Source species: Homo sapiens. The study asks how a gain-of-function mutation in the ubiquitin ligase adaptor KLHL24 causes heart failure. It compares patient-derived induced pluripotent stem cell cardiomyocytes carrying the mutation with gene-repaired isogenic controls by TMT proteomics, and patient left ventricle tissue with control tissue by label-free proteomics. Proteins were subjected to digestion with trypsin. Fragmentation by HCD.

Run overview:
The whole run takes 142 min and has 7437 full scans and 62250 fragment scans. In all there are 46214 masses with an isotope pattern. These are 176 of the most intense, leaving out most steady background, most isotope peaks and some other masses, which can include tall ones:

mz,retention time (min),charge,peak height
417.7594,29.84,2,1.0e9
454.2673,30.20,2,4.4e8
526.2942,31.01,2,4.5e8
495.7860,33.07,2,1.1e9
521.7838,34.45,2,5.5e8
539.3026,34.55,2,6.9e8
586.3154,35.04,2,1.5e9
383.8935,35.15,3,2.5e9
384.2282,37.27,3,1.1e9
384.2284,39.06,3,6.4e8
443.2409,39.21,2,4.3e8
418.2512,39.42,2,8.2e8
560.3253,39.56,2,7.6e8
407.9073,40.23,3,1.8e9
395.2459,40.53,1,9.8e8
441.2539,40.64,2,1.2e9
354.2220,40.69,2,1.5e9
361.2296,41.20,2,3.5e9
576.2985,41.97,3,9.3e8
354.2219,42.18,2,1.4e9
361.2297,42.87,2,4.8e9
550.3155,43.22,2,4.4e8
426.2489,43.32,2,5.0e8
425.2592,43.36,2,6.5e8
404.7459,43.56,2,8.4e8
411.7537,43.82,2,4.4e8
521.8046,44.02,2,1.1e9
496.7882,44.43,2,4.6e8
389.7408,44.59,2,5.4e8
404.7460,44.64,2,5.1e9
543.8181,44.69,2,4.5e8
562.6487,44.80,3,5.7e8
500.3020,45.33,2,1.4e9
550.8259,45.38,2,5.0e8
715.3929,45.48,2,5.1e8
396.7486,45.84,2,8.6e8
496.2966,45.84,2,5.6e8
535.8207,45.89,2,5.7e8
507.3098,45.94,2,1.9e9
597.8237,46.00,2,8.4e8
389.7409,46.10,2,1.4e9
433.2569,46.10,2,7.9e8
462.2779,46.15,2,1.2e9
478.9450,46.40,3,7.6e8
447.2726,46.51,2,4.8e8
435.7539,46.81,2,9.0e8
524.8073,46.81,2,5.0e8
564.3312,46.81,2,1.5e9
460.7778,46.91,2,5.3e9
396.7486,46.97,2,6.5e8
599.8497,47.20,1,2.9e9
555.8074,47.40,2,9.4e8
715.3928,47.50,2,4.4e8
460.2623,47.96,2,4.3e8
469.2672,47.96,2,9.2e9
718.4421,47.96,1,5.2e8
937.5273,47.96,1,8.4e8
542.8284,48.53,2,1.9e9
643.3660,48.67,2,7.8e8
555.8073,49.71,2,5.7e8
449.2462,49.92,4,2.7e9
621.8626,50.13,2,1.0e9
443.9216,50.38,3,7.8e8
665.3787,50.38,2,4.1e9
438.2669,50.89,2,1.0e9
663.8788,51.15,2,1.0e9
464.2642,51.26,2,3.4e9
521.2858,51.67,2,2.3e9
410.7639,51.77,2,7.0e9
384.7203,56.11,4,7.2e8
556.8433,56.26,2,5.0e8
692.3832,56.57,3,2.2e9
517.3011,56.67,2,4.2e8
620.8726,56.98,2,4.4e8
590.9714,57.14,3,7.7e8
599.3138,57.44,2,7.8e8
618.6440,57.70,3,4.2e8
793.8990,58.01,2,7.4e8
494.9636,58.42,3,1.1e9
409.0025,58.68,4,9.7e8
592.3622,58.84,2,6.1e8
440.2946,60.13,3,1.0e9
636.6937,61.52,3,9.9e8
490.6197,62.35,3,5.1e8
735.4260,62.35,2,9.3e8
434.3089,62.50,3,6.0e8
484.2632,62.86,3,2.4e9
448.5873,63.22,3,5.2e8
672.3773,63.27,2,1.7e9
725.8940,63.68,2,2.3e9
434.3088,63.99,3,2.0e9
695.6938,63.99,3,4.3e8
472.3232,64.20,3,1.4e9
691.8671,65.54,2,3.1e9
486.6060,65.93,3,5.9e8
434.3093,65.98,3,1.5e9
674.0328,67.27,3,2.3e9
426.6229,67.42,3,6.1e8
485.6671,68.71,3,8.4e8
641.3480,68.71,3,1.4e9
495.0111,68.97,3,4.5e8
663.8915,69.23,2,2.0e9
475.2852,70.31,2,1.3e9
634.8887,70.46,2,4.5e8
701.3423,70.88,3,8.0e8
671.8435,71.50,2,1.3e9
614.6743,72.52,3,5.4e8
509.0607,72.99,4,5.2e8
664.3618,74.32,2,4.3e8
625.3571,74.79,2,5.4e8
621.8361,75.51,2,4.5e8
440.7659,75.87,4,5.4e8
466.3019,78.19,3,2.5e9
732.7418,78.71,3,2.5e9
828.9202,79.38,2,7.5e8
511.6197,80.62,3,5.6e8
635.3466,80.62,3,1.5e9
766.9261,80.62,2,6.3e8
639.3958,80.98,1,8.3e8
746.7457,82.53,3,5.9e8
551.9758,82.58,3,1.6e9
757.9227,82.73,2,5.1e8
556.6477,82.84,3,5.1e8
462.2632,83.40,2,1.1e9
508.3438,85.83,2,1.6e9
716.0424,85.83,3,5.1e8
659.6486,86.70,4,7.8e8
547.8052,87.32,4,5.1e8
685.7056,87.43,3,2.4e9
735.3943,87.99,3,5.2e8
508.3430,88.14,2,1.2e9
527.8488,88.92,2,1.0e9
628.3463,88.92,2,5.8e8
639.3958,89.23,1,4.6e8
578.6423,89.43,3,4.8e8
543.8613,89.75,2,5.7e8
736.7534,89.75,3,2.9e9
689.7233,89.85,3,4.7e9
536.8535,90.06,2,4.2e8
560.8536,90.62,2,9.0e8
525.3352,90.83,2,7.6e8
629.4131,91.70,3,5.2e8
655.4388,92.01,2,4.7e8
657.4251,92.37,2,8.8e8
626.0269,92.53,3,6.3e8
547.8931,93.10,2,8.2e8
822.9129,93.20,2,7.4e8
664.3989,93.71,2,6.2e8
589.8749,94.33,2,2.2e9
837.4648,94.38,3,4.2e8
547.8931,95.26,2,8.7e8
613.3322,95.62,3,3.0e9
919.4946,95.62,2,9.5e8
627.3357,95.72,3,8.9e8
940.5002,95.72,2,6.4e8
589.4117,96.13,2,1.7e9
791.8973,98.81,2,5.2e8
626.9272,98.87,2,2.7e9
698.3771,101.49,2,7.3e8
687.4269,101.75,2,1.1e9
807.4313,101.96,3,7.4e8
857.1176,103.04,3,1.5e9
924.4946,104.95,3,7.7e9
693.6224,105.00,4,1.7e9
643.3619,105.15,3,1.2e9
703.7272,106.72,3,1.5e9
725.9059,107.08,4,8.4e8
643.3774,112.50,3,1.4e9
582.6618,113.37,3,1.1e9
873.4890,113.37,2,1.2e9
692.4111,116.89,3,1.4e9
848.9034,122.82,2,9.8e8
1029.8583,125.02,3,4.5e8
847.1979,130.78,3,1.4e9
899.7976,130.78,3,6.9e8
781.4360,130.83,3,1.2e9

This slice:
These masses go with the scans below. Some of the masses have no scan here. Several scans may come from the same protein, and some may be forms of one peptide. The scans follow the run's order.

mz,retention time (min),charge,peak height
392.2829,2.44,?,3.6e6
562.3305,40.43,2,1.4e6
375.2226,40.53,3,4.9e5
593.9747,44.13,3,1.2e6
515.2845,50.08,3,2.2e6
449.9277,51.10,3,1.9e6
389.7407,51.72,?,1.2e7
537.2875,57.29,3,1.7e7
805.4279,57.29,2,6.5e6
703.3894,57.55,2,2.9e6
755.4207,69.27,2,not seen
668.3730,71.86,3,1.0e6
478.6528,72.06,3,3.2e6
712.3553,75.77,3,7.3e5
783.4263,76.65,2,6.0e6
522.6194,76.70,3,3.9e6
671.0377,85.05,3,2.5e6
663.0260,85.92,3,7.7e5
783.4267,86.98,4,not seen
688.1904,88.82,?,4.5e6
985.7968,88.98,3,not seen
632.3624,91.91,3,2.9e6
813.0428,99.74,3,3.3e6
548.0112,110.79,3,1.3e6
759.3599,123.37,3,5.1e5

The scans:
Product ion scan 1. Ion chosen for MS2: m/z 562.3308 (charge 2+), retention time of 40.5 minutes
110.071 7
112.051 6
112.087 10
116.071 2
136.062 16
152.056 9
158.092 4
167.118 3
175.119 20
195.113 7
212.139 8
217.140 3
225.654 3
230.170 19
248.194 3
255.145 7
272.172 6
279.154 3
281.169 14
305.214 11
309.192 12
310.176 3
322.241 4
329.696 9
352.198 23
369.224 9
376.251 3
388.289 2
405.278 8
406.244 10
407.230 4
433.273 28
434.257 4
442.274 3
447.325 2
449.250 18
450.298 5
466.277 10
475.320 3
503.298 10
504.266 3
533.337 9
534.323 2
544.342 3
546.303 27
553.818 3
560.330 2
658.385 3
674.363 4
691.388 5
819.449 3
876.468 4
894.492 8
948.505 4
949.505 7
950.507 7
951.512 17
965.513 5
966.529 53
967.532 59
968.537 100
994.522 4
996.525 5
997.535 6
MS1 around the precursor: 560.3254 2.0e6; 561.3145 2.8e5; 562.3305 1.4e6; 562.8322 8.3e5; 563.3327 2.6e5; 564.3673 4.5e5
Peaks accounted for: 175.119 y1, 272.172 y2, 369.224 y3, 466.277 y4, 691.388 y6, 433.273 b1, 658.385 b3, 158.092 y1-NH3, 255.145 y2-NH3, 352.198 y3-NH3, 449.250 y4-NH3, 546.303 y5-NH3, 674.363 y6-NH3, 405.278 a1, 533.337 a2, 553.818 parent-NH3²⁺, 112.087 immonium R-NH3, 305.214 tag ion
Proposed sequence: (tmtpro)-QQPPPPR 95%
From: Actin nucleation-promoting factor WASL (WASL, O00401) (or a close relative)

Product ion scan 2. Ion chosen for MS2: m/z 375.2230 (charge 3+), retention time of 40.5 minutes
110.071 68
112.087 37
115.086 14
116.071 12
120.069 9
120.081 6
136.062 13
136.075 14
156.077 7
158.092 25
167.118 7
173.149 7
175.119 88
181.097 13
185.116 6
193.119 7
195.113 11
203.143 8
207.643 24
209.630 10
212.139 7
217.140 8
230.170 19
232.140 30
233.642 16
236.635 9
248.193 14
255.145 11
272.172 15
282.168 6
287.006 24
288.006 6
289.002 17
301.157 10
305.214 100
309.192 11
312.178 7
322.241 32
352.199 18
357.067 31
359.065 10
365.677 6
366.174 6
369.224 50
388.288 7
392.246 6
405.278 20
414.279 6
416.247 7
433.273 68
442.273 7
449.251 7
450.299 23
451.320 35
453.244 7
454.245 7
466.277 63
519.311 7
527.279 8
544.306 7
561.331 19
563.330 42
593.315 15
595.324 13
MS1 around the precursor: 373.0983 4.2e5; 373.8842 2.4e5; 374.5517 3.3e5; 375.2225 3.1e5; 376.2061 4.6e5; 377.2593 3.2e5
Same neutral mass as scan 1, at another charge and at about the same time. The peaks in common include scan 1's b1, y1, y2, y3 and y4.
Peaks accounted for: 175.119 y1, 272.172 y2, 369.224 y3, 185.116 y3²⁺, 466.277 y4, 233.642 y4²⁺, 563.330 y5, 282.168 y5²⁺, 433.273 b1, 561.331 b2, 158.092 y1-NH3, 255.145 y2-NH3, 352.199 y3-NH3, 449.251 y4-NH3, 544.306 b2-NH3, 405.278 a1, 112.087 immonium R-NH3, 305.214 tag ion
Proposed sequence: (tmtpro)-QQPPPPR 99%
From: Actin nucleation-promoting factor WASL (WASL, O00401) (or a close relative)

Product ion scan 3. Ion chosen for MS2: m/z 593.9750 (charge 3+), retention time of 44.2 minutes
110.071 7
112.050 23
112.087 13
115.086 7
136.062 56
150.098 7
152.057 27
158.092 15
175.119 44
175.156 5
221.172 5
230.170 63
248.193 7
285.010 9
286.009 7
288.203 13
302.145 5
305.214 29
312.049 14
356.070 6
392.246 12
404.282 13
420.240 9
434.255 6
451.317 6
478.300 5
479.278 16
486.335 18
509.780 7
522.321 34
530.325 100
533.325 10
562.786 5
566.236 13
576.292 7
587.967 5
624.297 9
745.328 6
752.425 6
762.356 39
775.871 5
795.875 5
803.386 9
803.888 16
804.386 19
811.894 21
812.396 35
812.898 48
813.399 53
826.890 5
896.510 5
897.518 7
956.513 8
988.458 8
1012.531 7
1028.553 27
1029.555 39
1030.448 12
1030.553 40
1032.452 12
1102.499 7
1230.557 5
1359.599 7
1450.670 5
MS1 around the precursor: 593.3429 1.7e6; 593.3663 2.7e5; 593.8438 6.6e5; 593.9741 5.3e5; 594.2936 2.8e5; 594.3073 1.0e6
Peaks accounted for: 175.119 y1, 566.236 y5, 762.356 y7, 624.297 y11²⁺, 404.282 b1, 533.325 b2, 509.780 b6²⁺, 158.092 y1-NH3, 302.145 y3-NH3, 745.328 y7-NH3, 988.458 y9-NH3, 1102.499 y10-NH3, 1230.557 y11-NH3, 1359.599 y12-NH3, 587.967 parent-H2O³⁺, 112.087 immonium R-NH3, 305.214 tag ion
Proposed sequence: (tmtpro)-VEQNSRPVSC(cam)SGR 90%
From: Actin nucleation-promoting factor WASL (WASL, O00401)

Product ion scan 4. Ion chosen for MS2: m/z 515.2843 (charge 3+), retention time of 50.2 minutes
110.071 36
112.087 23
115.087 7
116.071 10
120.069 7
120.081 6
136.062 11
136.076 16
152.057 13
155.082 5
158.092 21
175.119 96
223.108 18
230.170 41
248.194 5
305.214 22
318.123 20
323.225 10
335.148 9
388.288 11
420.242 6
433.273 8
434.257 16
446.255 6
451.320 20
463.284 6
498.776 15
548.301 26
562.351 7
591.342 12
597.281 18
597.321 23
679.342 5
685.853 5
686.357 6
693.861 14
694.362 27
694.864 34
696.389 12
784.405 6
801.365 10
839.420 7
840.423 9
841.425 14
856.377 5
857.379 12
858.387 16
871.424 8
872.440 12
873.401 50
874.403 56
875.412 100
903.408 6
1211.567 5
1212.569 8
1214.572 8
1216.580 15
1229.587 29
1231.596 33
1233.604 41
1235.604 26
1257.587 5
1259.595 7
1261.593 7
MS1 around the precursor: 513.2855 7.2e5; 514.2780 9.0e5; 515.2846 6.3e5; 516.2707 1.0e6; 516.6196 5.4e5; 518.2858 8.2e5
Peaks accounted for: 175.119 y1, 498.776 y5²⁺, 433.273 b1, 548.301 b2, 679.342 b3, 158.092 y1-NH3, 112.087 immonium R-NH3, 305.214 tag ion
Proposed sequence: (tmtpro)-QDMEK(tmtpro)ER 90%
From: N-acylglucosamine 2-epimerase (RENBP, P51606)

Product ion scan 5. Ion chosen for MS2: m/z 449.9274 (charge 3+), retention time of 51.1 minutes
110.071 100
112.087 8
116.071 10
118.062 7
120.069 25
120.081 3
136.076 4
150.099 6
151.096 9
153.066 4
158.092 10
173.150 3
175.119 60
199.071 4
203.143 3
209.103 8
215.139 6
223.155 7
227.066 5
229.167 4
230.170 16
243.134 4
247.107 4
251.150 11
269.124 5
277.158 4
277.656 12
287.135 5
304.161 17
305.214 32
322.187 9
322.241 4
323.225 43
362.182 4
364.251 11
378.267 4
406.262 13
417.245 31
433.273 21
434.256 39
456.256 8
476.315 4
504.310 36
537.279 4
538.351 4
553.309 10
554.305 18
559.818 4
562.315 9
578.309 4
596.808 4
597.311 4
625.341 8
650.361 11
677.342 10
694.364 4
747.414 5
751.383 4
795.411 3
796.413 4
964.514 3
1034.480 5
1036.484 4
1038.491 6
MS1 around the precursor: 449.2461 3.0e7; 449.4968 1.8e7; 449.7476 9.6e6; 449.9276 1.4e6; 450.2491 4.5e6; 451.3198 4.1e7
Peaks accounted for: 175.119 y1, 456.256 y4, 553.309 y5, 277.158 y5²⁺, 650.361 y6, 747.414 y7, 433.273 b1, 504.310 b2, 158.092 y1-NH3, 476.315 a2, 112.087 immonium R-NH3, 305.214 tag ion
Proposed sequence: (tmtpro)-QAPPPPPPSR 99%
From: Actin nucleation-promoting factor WASL (WASL, O00401)

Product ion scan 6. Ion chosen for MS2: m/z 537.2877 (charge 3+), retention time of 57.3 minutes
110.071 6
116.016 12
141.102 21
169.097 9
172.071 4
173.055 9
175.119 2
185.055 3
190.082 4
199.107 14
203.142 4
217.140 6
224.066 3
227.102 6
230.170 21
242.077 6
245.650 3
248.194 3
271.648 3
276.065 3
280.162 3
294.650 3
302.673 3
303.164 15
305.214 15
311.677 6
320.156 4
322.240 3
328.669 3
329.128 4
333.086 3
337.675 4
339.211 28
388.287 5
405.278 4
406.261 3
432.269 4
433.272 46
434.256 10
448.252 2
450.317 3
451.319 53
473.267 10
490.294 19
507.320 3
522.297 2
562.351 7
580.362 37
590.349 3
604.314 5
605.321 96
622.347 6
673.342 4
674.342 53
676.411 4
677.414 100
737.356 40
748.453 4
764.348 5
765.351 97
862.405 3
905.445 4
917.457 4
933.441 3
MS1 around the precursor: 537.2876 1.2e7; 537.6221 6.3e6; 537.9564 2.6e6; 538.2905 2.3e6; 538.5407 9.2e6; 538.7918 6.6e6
Peaks accounted for: 451.319 y1, 580.362 y2, 677.414 y3, 339.211 y3²⁺, 748.453 y4, 433.272 b1, 490.294 b2, 605.321 b3, 765.351 b4, 862.405 b5, 933.441 b6, 562.351 y2-H2O, 473.267 b2-NH3, 405.278 a1, 737.356 a4, 905.445 a6, 141.102 int(PA-CO), 169.097 int(PA), 173.055 int(GD), 199.107 int(PE-CO), 227.102 int(PE), 276.065 int(DC(cam)), 329.128 int(C(cam)PA), 333.086 int(GDC(cam)), 305.214 tag ion
Proposed sequence: (tmtpro)-QGDC(cam)PAPEK(tmtpro) 99%
From: Anosmin-1 (ANOS1, P23352)

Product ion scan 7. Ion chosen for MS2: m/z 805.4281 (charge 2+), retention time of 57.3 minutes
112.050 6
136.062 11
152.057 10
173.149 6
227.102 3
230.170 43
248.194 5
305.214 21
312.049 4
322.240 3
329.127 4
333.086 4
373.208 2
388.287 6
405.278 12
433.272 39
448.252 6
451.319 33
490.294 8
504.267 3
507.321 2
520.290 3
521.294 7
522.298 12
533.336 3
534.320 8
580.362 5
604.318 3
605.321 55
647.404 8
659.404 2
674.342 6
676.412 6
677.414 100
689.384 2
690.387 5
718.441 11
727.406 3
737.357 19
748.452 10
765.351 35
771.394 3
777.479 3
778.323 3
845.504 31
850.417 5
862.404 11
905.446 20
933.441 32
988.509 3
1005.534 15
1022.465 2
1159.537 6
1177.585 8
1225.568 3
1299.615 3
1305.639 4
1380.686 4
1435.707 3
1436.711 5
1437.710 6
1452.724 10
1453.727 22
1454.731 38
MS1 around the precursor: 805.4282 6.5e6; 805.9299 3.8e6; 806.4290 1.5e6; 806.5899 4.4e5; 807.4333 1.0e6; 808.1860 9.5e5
The same neutral mass as scan 6, in a different charge state and at about the same time. Shared peaks include scan 6's b3, b4, b5, b6, y1, y2, y3 and y4.
Peaks accounted for: 451.319 y1, 580.362 y2, 677.414 y3, 748.452 y4, 845.504 y5, 1005.534 y6, 1177.585 y8, 433.272 b1, 490.294 b2, 605.321 b3, 765.351 b4, 862.404 b5, 933.441 b6, 1159.537 b8, 659.404 y3-H2O, 988.509 y6-NH3, 405.278 a1, 737.357 a4, 905.446 a6, 227.102 int(PE), 329.127 int(C(cam)PA), 333.086 int(GDC(cam)), 305.214 tag ion
Proposed sequence: (tmtpro)-QGDC(cam)PAPEK(tmtpro) 99%
From: Anosmin-1 (ANOS1, P23352)

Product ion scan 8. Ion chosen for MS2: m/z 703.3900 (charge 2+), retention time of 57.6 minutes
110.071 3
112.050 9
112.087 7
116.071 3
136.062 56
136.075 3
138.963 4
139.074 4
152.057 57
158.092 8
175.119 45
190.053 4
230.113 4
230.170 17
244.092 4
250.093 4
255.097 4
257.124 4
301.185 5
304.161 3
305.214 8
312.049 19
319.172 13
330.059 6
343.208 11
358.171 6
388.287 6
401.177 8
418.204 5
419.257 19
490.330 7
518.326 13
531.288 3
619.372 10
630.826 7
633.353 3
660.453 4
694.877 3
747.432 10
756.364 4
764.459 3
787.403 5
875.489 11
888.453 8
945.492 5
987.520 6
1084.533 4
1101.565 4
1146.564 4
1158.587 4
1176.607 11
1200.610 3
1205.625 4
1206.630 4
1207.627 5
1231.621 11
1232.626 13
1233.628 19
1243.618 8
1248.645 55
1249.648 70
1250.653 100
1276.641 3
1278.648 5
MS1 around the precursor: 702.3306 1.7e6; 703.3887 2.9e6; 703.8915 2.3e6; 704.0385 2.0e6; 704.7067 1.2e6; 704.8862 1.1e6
Peaks accounted for: 175.119 y1, 304.161 y2, 418.204 y3, 531.288 y4, 787.403 y6, 888.453 y7, 987.520 y8, 419.257 b1, 518.326 b2, 619.372 b3, 747.432 b4, 875.489 b5, 158.092 y1-NH3, 401.177 y3-NH3, 490.330 a2, 694.877 parent-NH3²⁺, 358.171 int(TQQ), 112.087 immonium R-NH3, 305.214 tag ion
Proposed sequence: (tmtpro)-NVTQQINER 99%
From: Rho guanine nucleotide exchange factor 9 (ARHGEF9, O43307)

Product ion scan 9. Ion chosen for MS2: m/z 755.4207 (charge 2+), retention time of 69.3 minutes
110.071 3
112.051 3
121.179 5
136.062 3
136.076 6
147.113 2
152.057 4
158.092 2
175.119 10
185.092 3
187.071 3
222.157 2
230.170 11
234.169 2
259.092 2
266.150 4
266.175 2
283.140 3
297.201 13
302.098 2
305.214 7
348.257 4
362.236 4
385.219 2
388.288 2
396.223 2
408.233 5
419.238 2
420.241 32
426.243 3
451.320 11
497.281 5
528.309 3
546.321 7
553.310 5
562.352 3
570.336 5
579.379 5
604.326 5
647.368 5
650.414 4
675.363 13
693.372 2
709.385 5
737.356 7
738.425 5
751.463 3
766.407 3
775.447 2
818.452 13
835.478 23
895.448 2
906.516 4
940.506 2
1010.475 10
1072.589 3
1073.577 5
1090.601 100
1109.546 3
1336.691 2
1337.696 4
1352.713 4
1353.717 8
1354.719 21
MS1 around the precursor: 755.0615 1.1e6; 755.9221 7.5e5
Peaks accounted for: 175.119 y1, 570.336 y5, 738.425 y7, 835.478 y8, 906.516 y9, 497.281 y10²⁺, 1090.601 y11, 420.241 b1, 604.326 b3, 675.363 b4, 940.506 b7, 158.092 y1-NH3, 385.219 y3-NH3, 553.310 y5-NH3, 818.452 y8-NH3, 1072.589 y11-H2O, 1073.577 y11-NH3, 647.368 a4, 185.092 int(PS), 266.150 int(APP), 283.140 int(PAN), 396.223 int(PANL), 305.214 tag ion
Proposed sequence: (tmtpro)-DPSAPPAPANLR 99%
From: Anosmin-1 (ANOS1, P23352)

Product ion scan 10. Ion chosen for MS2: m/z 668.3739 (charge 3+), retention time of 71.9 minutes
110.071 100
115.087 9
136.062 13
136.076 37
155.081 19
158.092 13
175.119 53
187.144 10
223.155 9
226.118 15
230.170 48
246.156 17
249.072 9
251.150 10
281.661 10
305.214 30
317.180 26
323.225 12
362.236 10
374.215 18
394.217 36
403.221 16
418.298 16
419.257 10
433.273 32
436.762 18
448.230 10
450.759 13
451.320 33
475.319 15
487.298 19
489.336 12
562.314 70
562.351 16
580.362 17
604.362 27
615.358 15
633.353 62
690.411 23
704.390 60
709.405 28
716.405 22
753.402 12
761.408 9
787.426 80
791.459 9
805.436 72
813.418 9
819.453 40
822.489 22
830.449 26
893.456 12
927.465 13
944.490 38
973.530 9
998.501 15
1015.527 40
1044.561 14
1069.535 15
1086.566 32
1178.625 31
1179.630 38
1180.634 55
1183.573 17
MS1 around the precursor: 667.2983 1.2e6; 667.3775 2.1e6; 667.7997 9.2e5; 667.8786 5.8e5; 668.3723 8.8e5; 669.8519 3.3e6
Peaks accounted for: 451.320 y1, 580.362 y2, 709.405 y3, 822.489 y4, 362.236 b1, 475.319 b2, 562.351 b3, 690.411 b4, 819.453 b5, 973.530 b7, 1044.561 b8, 791.459 a5, 110.071 immonium H, 305.214 tag ion
Proposed sequence: (tmtpro)-GLSQEPGAHLEEK(tmtpro) 99%
From: Rho GTPase-activating protein 31 (ARHGAP31, Q2M1Z3)

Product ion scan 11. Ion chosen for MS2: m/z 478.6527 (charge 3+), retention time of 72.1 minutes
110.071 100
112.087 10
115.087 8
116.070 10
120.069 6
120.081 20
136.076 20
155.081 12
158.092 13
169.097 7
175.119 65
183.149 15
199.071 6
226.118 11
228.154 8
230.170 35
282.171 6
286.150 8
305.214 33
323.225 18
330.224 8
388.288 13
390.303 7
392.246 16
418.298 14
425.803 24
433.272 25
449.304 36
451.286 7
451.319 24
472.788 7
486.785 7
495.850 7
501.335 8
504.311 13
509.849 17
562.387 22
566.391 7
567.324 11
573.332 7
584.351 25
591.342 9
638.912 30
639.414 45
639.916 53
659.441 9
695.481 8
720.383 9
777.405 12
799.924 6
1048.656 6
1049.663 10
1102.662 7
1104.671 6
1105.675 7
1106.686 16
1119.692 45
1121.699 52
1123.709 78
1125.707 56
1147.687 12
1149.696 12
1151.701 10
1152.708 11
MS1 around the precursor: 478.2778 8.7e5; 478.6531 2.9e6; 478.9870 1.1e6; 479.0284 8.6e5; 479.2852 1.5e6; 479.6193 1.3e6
Peaks accounted for: 175.119 y1, 584.351 y5, 418.298 b1, 425.803 b2²⁺, 509.849 b4²⁺, 566.391 b5²⁺, 158.092 y1-NH3, 286.150 y2-NH3, 567.324 y5-NH3, 501.335 b4-NH3²⁺, 390.303 a1, 112.087 immonium R-NH3, 305.214 tag ion
Proposed sequence: (tmtpro)-IK(tmtpro)PALQR 85% / (tmtpro)-LK(tmtpro)PALQR 10%
Leucine and isoleucine cannot be told apart here.
From: Dysferlin (DYSF, O75923) (or a close relative)

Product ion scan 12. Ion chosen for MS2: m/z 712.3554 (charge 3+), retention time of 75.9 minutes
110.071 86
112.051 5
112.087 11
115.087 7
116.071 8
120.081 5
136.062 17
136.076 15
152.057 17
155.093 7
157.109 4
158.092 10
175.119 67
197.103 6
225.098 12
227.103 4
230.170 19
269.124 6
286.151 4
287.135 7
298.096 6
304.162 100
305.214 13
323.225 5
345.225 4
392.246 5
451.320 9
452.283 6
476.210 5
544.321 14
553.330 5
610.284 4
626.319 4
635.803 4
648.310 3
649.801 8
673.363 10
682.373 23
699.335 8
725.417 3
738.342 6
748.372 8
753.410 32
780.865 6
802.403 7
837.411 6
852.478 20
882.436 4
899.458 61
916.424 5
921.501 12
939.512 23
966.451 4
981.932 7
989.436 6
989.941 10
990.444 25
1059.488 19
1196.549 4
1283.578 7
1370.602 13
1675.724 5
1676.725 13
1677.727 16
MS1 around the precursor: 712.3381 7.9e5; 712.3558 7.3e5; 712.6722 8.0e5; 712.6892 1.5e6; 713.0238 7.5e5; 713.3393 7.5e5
Peaks accounted for: 175.119 y1, 544.321 y5, 673.363 y6, 802.403 y7, 899.458 y8, 1059.488 y9, 1196.549 y10, 1283.578 y11, 452.283 b1, 553.330 b2, 682.373 b3, 753.410 b4, 852.478 b5, 939.512 b6, 157.109 y1-H2O, 158.092 y1-NH3, 882.436 y8-NH3, 921.501 b6-H2O, 725.417 a4, 197.103 int(SH-CO), 225.098 int(SH), 227.103 int(PE), 298.096 int(HC(cam)), 110.071 immonium H, 112.087 immonium R-NH3, 120.081 immonium F, 305.214 tag ion
Proposed sequence: (tmtpro)-FTEAVSHC(cam)PEEGQLAR 99%
From: Rho GTPase-activating protein 31 (ARHGAP31, Q2M1Z3)
Likely interfering peptide: (tmtpro)-SGC(cam)RPFC(cam)EVYVGDER (3+, m/z 712.34): 304.162 y2, 476.210 y4, 738.342 y6, 837.411 y7, 966.451 y8, 1370.602 y11

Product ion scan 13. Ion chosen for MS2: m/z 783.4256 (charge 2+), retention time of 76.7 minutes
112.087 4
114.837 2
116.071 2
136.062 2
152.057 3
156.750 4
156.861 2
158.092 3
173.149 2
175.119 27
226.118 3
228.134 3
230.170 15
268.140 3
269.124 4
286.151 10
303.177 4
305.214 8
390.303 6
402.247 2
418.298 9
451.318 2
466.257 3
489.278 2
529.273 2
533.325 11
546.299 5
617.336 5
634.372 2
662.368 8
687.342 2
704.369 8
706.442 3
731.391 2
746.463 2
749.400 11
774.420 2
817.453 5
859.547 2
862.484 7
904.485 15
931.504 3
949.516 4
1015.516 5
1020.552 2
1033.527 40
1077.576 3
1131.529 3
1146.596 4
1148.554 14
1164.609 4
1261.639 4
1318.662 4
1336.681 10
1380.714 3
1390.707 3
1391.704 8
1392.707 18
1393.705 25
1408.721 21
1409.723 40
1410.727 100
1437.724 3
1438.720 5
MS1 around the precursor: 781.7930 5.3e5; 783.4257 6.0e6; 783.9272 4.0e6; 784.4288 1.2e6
Peaks accounted for: 175.119 y1, 303.177 y2, 402.247 y3, 489.278 y4, 546.299 y5, 617.336 y6, 704.369 y7, 817.453 y8, 904.485 y9, 1033.527 y10, 1148.554 y11, 418.298 b1, 533.325 b2, 662.368 b3, 749.400 b4, 862.484 b5, 949.516 b6, 1020.552 b7, 1077.576 b8, 1164.609 b9, 158.092 y1-NH3, 286.151 y2-NH3, 529.273 y5-NH3, 687.342 y7-NH3, 1015.516 y10-H2O, 1131.529 y11-NH3, 731.391 b4-H2O, 931.504 b6-H2O, 1146.596 b9-H2O, 390.303 a1, 634.372 a3, 774.420 parent-H2O²⁺, 228.134 int(VQ), 112.087 immonium R-NH3, 305.214 tag ion
Proposed sequence: (tmtpro)-LDESLSAGSVQR 99%
From: Anosmin-1 (ANOS1, P23352)

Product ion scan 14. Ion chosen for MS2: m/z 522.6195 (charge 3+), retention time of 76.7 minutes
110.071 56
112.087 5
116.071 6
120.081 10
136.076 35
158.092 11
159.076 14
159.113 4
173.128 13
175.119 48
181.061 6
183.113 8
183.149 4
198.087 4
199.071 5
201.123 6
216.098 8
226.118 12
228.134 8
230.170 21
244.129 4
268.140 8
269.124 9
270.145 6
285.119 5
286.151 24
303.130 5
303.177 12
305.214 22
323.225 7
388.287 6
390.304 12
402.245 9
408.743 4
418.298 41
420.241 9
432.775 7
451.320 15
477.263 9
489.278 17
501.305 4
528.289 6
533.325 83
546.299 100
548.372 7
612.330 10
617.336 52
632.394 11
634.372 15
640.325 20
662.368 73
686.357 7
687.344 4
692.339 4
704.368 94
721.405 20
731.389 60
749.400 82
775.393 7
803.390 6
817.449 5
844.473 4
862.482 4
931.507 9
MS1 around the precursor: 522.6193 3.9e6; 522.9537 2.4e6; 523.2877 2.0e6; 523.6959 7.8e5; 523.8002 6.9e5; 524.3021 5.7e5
The same neutral mass as scan 13, in a different charge state and at about the same time. Shared peaks include scan 13's y1, y2, y3, y4, y5, y6, y7 and y8.
Peaks accounted for: 175.119 y1, 303.177 y2, 402.245 y3, 489.278 y4, 546.299 y5, 617.336 y6, 704.368 y7, 817.449 y8, 418.298 b1, 533.325 b2, 662.368 b3, 749.400 b4, 862.482 b5, 158.092 y1-NH3, 286.151 y2-NH3, 528.289 y5-H2O, 686.357 y7-H2O, 687.344 y7-NH3, 731.389 b4-H2O, 844.473 b5-H2O, 931.507 b6-H2O, 390.304 a1, 634.372 a3, 721.405 a4, 159.076 int(SA), 173.128 int(SL-CO), 183.113 int(SL-H2O), 198.087 int(SAG-H2O), 201.123 int(SL), 216.098 int(SAG), 226.118 int(GSV-H2O), 228.134 int(VQ), 244.129 int(GSV), 303.130 int(SAGS), 112.087 immonium R-NH3, 305.214 tag ion
Proposed sequence: (tmtpro)-LDESLSAGSVQR 99%
From: Anosmin-1 (ANOS1, P23352)

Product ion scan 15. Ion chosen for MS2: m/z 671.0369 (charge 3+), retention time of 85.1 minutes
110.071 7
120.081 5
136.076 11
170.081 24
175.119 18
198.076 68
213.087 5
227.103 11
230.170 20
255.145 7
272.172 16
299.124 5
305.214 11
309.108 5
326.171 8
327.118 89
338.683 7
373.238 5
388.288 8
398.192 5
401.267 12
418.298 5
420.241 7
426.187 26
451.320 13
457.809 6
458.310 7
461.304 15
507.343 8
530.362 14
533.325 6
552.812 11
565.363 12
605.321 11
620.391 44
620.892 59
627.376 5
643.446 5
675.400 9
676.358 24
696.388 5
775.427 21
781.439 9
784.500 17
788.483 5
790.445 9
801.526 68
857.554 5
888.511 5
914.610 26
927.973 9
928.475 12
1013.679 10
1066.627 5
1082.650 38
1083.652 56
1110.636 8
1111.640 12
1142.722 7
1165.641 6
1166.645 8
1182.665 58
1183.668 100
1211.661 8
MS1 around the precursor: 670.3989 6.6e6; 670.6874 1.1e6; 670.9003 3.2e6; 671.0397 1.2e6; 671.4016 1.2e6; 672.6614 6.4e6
Peaks accounted for: 451.320 y1, 565.363 y3, 781.439 y5, 420.241 b1, 605.321 b3, 676.358 b4, 775.427 b5, 888.511 b6, 305.214 tag ion
Proposed sequence: (tmtpro)-DGQAVLENVSEGGK(tmtpro) 90%
From: N-acylglucosamine 2-epimerase (RENBP, P51606)

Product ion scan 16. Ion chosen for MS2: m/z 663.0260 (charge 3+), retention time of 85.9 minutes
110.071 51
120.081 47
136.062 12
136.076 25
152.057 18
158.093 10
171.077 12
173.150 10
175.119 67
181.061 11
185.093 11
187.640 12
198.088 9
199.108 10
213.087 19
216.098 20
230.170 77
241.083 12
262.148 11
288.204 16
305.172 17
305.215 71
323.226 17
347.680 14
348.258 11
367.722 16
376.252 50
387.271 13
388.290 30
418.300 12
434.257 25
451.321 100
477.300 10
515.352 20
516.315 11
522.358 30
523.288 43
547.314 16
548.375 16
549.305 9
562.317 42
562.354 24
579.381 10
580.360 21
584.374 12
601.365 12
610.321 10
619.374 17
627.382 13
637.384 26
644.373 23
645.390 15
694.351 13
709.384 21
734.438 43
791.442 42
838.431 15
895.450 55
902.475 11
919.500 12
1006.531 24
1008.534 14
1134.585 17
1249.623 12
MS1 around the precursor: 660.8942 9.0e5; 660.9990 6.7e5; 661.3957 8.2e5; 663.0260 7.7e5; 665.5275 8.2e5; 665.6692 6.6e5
Peaks accounted for: 451.321 y1, 522.358 y2, 637.384 y3, 734.438 y4, 367.722 y4²⁺, 434.257 b1, 562.317 b2, 709.384 b3, 838.431 b4, 895.450 b5, 1008.534 b6, 619.374 y3-H2O, 1134.585 b8-H2O, 120.081 immonium F, 305.215 tag ion
Proposed sequence: (tmtpro)-EQFEGLGSTPDAK(tmtpro) 99%
From: E3 ubiquitin-protein ligase RNF169 (RNF169, Q8NCN4)

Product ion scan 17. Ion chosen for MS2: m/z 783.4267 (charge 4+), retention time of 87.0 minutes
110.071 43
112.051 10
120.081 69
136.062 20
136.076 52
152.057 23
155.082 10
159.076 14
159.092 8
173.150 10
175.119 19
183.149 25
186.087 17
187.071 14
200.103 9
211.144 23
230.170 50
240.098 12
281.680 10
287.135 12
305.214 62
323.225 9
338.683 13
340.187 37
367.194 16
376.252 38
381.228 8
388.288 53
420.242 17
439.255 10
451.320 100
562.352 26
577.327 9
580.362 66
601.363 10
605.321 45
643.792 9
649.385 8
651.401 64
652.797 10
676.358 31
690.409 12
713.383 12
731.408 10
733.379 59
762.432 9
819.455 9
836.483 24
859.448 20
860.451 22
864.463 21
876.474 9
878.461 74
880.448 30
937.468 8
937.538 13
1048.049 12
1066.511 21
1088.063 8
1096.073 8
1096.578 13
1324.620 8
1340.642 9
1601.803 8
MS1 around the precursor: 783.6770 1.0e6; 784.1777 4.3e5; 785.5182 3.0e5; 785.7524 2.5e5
Peaks accounted for: 451.320 y1, 580.362 y2, 651.401 y3, 836.483 y5, 420.242 b1, 605.321 b3, 676.358 b4, 733.379 b5, 880.448 b6, 937.468 b7, 1066.511 b8, 878.461 b11²⁺, 1048.049 b14²⁺, 562.352 y2-H2O, 281.680 y2-H2O²⁺, 762.432 y4-NH3, 381.228 y4-H2O²⁺, 819.455 y5-NH3, 577.327 a3, 159.076 int(TG), 183.149 int(PL-CO), 186.087 int(GQ), 187.071 int(GE), 200.103 int(QA), 211.144 int(PL), 287.135 int(TGQ), 340.187 int(PLE), 439.255 int(PLEV), 690.409 int(QEK(tmtpro)), 120.081 immonium F, 305.214 tag ion
Proposed sequence: (tmtpro)-DGQAGFGEQEK(tmtpro)PLEVTGQAEK(tmtpro) 99%
From: Protein unc-13 homolog B (UNC13B, O14795)

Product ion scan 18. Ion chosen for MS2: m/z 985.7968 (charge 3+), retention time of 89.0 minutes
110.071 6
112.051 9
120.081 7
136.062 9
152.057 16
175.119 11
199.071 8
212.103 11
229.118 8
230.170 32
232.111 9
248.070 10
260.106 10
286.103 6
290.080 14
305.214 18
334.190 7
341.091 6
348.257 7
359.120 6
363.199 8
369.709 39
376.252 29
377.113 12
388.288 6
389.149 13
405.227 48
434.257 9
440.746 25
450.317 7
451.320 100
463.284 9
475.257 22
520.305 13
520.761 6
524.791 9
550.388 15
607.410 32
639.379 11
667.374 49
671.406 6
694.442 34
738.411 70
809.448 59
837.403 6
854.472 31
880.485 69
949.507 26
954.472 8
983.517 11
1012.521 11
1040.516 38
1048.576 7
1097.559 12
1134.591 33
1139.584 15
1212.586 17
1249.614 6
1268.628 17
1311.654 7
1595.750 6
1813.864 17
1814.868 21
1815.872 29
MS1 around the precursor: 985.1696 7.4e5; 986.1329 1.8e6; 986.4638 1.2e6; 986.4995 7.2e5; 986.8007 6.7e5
Peaks accounted for: 451.320 y1, 550.388 y2, 607.410 y3, 694.442 y4, 854.472 y5, 983.517 y6, 1097.559 y7, 1212.586 y8, 1311.654 y9, 376.252 b1, 463.284 b2, 520.305 b3, 667.374 b4, 738.411 b5, 809.448 b6, 880.485 b7, 1040.516 b8, 1139.584 b9, 1268.628 b10, 348.257 a1, 639.379 a4, 1012.521 a8, 229.118 int(VE), 232.111 int(C(cam)V-CO), 248.070 int(SC(cam)), 260.106 int(C(cam)V), 290.080 int(C(cam)E), 359.120 int(DNE), 377.113 int(ESC(cam)), 389.149 int(C(cam)VE), 120.081 immonium F, 305.214 tag ion
Proposed sequence: (tmtpro)-ASGFAAAC(cam)VESC(cam)EVDNEC(cam)SGVK(tmtpro) 99%
From: Anosmin-1 (ANOS1, P23352)

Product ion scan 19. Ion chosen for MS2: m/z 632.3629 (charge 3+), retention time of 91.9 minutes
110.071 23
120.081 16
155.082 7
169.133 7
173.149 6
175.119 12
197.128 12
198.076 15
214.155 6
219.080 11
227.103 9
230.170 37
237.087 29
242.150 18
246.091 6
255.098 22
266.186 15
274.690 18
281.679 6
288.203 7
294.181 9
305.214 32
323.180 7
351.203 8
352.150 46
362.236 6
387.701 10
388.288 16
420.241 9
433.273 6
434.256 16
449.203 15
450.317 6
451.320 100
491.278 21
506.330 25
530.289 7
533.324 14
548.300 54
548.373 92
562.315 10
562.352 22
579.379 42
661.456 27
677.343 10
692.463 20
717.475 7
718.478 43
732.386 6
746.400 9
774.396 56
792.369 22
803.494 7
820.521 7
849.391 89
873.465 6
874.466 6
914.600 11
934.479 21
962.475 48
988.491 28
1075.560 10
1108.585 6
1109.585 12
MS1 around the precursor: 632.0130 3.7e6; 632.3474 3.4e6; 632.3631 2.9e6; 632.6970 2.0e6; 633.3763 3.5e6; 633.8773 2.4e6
Peaks accounted for: 451.320 y1, 579.379 y2, 692.463 y3, 820.521 y4, 434.256 b1, 562.315 b2, 677.343 b3, 792.369 b4, 849.391 b5, 962.475 b6, 1075.560 b7, 562.352 y2-NH3, 281.679 y2-NH3²⁺, 803.494 y4-NH3, 934.479 a6, 305.214 tag ion
Proposed sequence: (tmtpro)-EQDDGILQIQK(tmtpro) 99%
From: Myotubularin-related protein 12 (MTMR12, Q9C0I1)
Likely interfering peptide: (tmtpro)-GEGPEVDMNLPK(tmtpro) (3+, m/z 632.01): 491.278 b2, 548.300 b3, 548.373 y2, 661.456 y3, 774.396 b5, 873.465 b6, 988.491 b7

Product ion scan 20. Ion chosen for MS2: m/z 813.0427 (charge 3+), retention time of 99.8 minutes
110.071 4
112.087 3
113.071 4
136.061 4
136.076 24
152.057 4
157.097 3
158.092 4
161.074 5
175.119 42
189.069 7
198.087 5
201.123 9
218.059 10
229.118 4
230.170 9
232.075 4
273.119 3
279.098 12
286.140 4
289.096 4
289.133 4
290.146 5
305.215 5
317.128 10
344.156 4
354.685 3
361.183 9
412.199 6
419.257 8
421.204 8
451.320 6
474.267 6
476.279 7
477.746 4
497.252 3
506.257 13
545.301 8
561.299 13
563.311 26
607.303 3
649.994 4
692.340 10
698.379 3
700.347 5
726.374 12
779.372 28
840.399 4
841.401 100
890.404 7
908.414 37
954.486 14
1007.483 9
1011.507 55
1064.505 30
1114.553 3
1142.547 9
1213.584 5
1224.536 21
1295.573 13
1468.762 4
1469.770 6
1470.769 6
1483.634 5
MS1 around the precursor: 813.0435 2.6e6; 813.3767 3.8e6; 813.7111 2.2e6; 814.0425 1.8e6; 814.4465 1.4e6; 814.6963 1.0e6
Peaks accounted for: 175.119 y1, 290.146 y2, 361.183 y3, 474.267 y4, 561.299 y5, 692.340 y6, 779.372 y7, 908.414 y8, 1007.483 y9, 1064.505 y10, 1224.536 y11, 1295.573 y12, 1483.634 y14, 419.257 b1, 476.279 b2, 563.311 b3, 726.374 b4, 841.401 b5, 954.486 b6, 1011.507 b7, 1142.547 b8, 1213.584 b9, 158.092 y1-NH3, 273.119 y2-NH3, 344.156 y3-NH3, 890.404 y8-H2O, 545.301 b3-H2O, 698.379 a4, 1114.553 a8, 157.097 int(GV), 161.074 int(GM-CO), 189.069 int(GM), 201.123 int(SL), 218.059 int(C(cam)G), 229.118 int(DI), 232.075 int(AC(cam)), 279.098 int(YD), 286.140 int(DIG), 289.096 int(AC(cam)G), 317.128 int(C(cam)GV), 112.087 immonium R-NH3, 136.076 immonium Y, 305.215 tag ion
Proposed sequence: (tmtpro)-NGSYDIGMAC(cam)GVESMSLADR 99%
From: 3-ketoacyl-CoA thiolase, peroxisomal (ACAA1, P09110)

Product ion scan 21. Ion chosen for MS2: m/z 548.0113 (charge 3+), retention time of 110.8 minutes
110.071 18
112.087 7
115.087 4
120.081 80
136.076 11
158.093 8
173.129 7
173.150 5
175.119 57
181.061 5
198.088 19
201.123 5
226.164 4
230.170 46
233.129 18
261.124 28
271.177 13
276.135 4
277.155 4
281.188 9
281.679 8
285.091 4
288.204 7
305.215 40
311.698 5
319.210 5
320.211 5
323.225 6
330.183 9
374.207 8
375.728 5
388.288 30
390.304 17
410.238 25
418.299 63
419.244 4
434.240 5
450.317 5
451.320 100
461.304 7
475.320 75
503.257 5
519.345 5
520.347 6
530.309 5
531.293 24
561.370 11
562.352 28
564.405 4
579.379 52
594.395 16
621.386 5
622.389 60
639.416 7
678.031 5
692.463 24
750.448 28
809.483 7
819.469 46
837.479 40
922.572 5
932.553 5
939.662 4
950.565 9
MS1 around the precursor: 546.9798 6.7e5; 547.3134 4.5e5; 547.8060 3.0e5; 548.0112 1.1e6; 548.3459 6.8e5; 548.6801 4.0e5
Peaks accounted for: 451.320 y1, 226.164 y1²⁺, 579.379 y2, 692.463 y3, 418.299 b1, 475.320 b2, 622.389 b3, 750.448 b4, 837.479 b5, 950.565 b6, 561.370 y2-H2O, 562.352 y2-NH3, 281.679 y2-NH3²⁺, 819.469 b5-H2O, 932.553 b6-H2O, 390.304 a1, 594.395 a3, 809.483 a5, 922.572 a6, 173.129 int(SL-CO), 201.123 int(SL), 276.135 int(FQ), 120.081 immonium F, 305.215 tag ion
Proposed sequence: (tmtpro)-IGFQSLIQK(tmtpro) 99%
From: Myotubularin-related protein 12 (MTMR12, Q9C0I1)

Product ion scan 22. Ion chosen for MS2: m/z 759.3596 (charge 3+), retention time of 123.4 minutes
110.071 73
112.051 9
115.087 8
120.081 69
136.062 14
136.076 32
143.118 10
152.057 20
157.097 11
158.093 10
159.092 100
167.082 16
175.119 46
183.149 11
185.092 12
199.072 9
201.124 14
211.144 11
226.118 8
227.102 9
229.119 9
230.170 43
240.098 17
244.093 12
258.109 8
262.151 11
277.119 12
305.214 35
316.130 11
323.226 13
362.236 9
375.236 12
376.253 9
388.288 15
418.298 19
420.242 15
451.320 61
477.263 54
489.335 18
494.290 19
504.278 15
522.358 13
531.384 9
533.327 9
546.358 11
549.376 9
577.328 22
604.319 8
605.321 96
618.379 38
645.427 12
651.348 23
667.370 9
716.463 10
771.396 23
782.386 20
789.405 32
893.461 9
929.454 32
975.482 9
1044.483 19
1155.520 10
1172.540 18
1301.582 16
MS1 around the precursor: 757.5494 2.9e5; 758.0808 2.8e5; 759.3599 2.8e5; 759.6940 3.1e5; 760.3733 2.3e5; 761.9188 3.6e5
Peaks accounted for: 175.119 y1, 262.151 y2, 375.236 y3, 504.278 y4, 651.348 y5, 782.386 y6, 929.454 y7, 1044.483 y8, 1172.540 y9, 1301.582 y10, 362.236 b1, 477.263 b2, 605.321 b3, 789.405 b5, 975.482 b6, 158.093 y1-NH3, 1155.520 y9-NH3, 771.396 b5-H2O, 577.328 a3, 157.097 int(PS-CO), 167.082 int(PS-H2O), 185.092 int(PS), 201.124 int(IS), 226.118 int(QP), 240.098 int(EQ-H2O), 244.093 int(DQ), 258.109 int(EQ), 277.119 int(FE), 316.130 int(WE), 120.081 immonium F, 159.092 immonium W, 305.214 tag ion
Proposed sequence: (tmtpro)-GDQPSWEQDFMFEISR 99%
From: Protein unc-13 homolog B (UNC13B, O14795)

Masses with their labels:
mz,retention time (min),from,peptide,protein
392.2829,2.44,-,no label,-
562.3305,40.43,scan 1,(tmtpro)-QQPPPPR,WASL (or a close relative)
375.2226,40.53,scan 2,(tmtpro)-QQPPPPR,WASL (or a close relative)
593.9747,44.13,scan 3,(tmtpro)-VEQNSRPVSC(cam)SGR,WASL
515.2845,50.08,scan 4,(tmtpro)-QDMEK(tmtpro)ER,RENBP
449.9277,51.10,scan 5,(tmtpro)-QAPPPPPPSR,WASL
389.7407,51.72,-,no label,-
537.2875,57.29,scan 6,(tmtpro)-QGDC(cam)PAPEK(tmtpro),ANOS1
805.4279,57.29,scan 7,(tmtpro)-QGDC(cam)PAPEK(tmtpro),ANOS1
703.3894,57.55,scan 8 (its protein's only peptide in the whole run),(tmtpro)-NVTQQINER,ARHGEF9 (rests on one peptide)
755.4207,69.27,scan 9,(tmtpro)-DPSAPPAPANLR,ANOS1
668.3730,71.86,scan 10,(tmtpro)-GLSQEPGAHLEEK(tmtpro),ARHGAP31
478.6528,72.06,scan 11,(tmtpro)-IK(tmtpro)PALQR,DYSF (or a close relative)
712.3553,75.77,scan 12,(tmtpro)-FTEAVSHC(cam)PEEGQLAR,ARHGAP31
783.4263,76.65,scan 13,(tmtpro)-LDESLSAGSVQR,ANOS1
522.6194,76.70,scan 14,(tmtpro)-LDESLSAGSVQR,ANOS1
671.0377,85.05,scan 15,(tmtpro)-DGQAVLENVSEGGK(tmtpro),RENBP
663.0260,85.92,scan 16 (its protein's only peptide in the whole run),(tmtpro)-EQFEGLGSTPDAK(tmtpro),RNF169 (rests on one peptide)
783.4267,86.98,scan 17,(tmtpro)-DGQAGFGEQEK(tmtpro)PLEVTGQAEK(tmtpro),UNC13B
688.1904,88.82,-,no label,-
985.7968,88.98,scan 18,(tmtpro)-ASGFAAAC(cam)VESC(cam)EVDNEC(cam)SGVK(tmtpro),ANOS1
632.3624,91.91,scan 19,(tmtpro)-EQDDGILQIQK(tmtpro),MTMR12
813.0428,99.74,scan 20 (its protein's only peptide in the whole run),(tmtpro)-NGSYDIGMAC(cam)GVESMSLADR,ACAA1 (rests on one peptide)
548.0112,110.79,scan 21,(tmtpro)-IGFQSLIQK(tmtpro),MTMR12
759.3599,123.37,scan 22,(tmtpro)-GDQPSWEQDFMFEISR,UNC13B

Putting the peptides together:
- Scans 1, 2, 3 and 5: 3 peptides of Actin nucleation-promoting factor WASL (WASL, O00401). These scans cover residues 6-12, 275-284 and 422-434 of its 505 residues. 1 of the peptides could also come from a close relative.
- Scans 4 and 15: 2 peptides of N-acylglucosamine 2-epimerase (RENBP, P51606). These scans cover residues 9-15 and 231-244 of its 427 residues.
- Scans 6, 7, 9, 13, 14 and 18: 4 peptides of Anosmin-1 (ANOS1, P23352). These scans cover residues 35-46, 131-161 and 286-297 of its 680 residues.
- Scans 10 and 12: 2 peptides of Rho GTPase-activating protein 31 (ARHGAP31, Q2M1Z3). These scans cover residues 115-130 and 575-587 of its 1444 residues.
- Scans 17 and 22: 2 peptides of Protein unc-13 homolog B (UNC13B, O14795). These scans cover residues 40-55 and 305-325 of its 1591 residues.
- Scans 19 and 21: 2 peptides of Myotubularin-related protein 12 (MTMR12, Q9C0I1). These scans cover residues 284-294 and 417-425 of its 747 residues.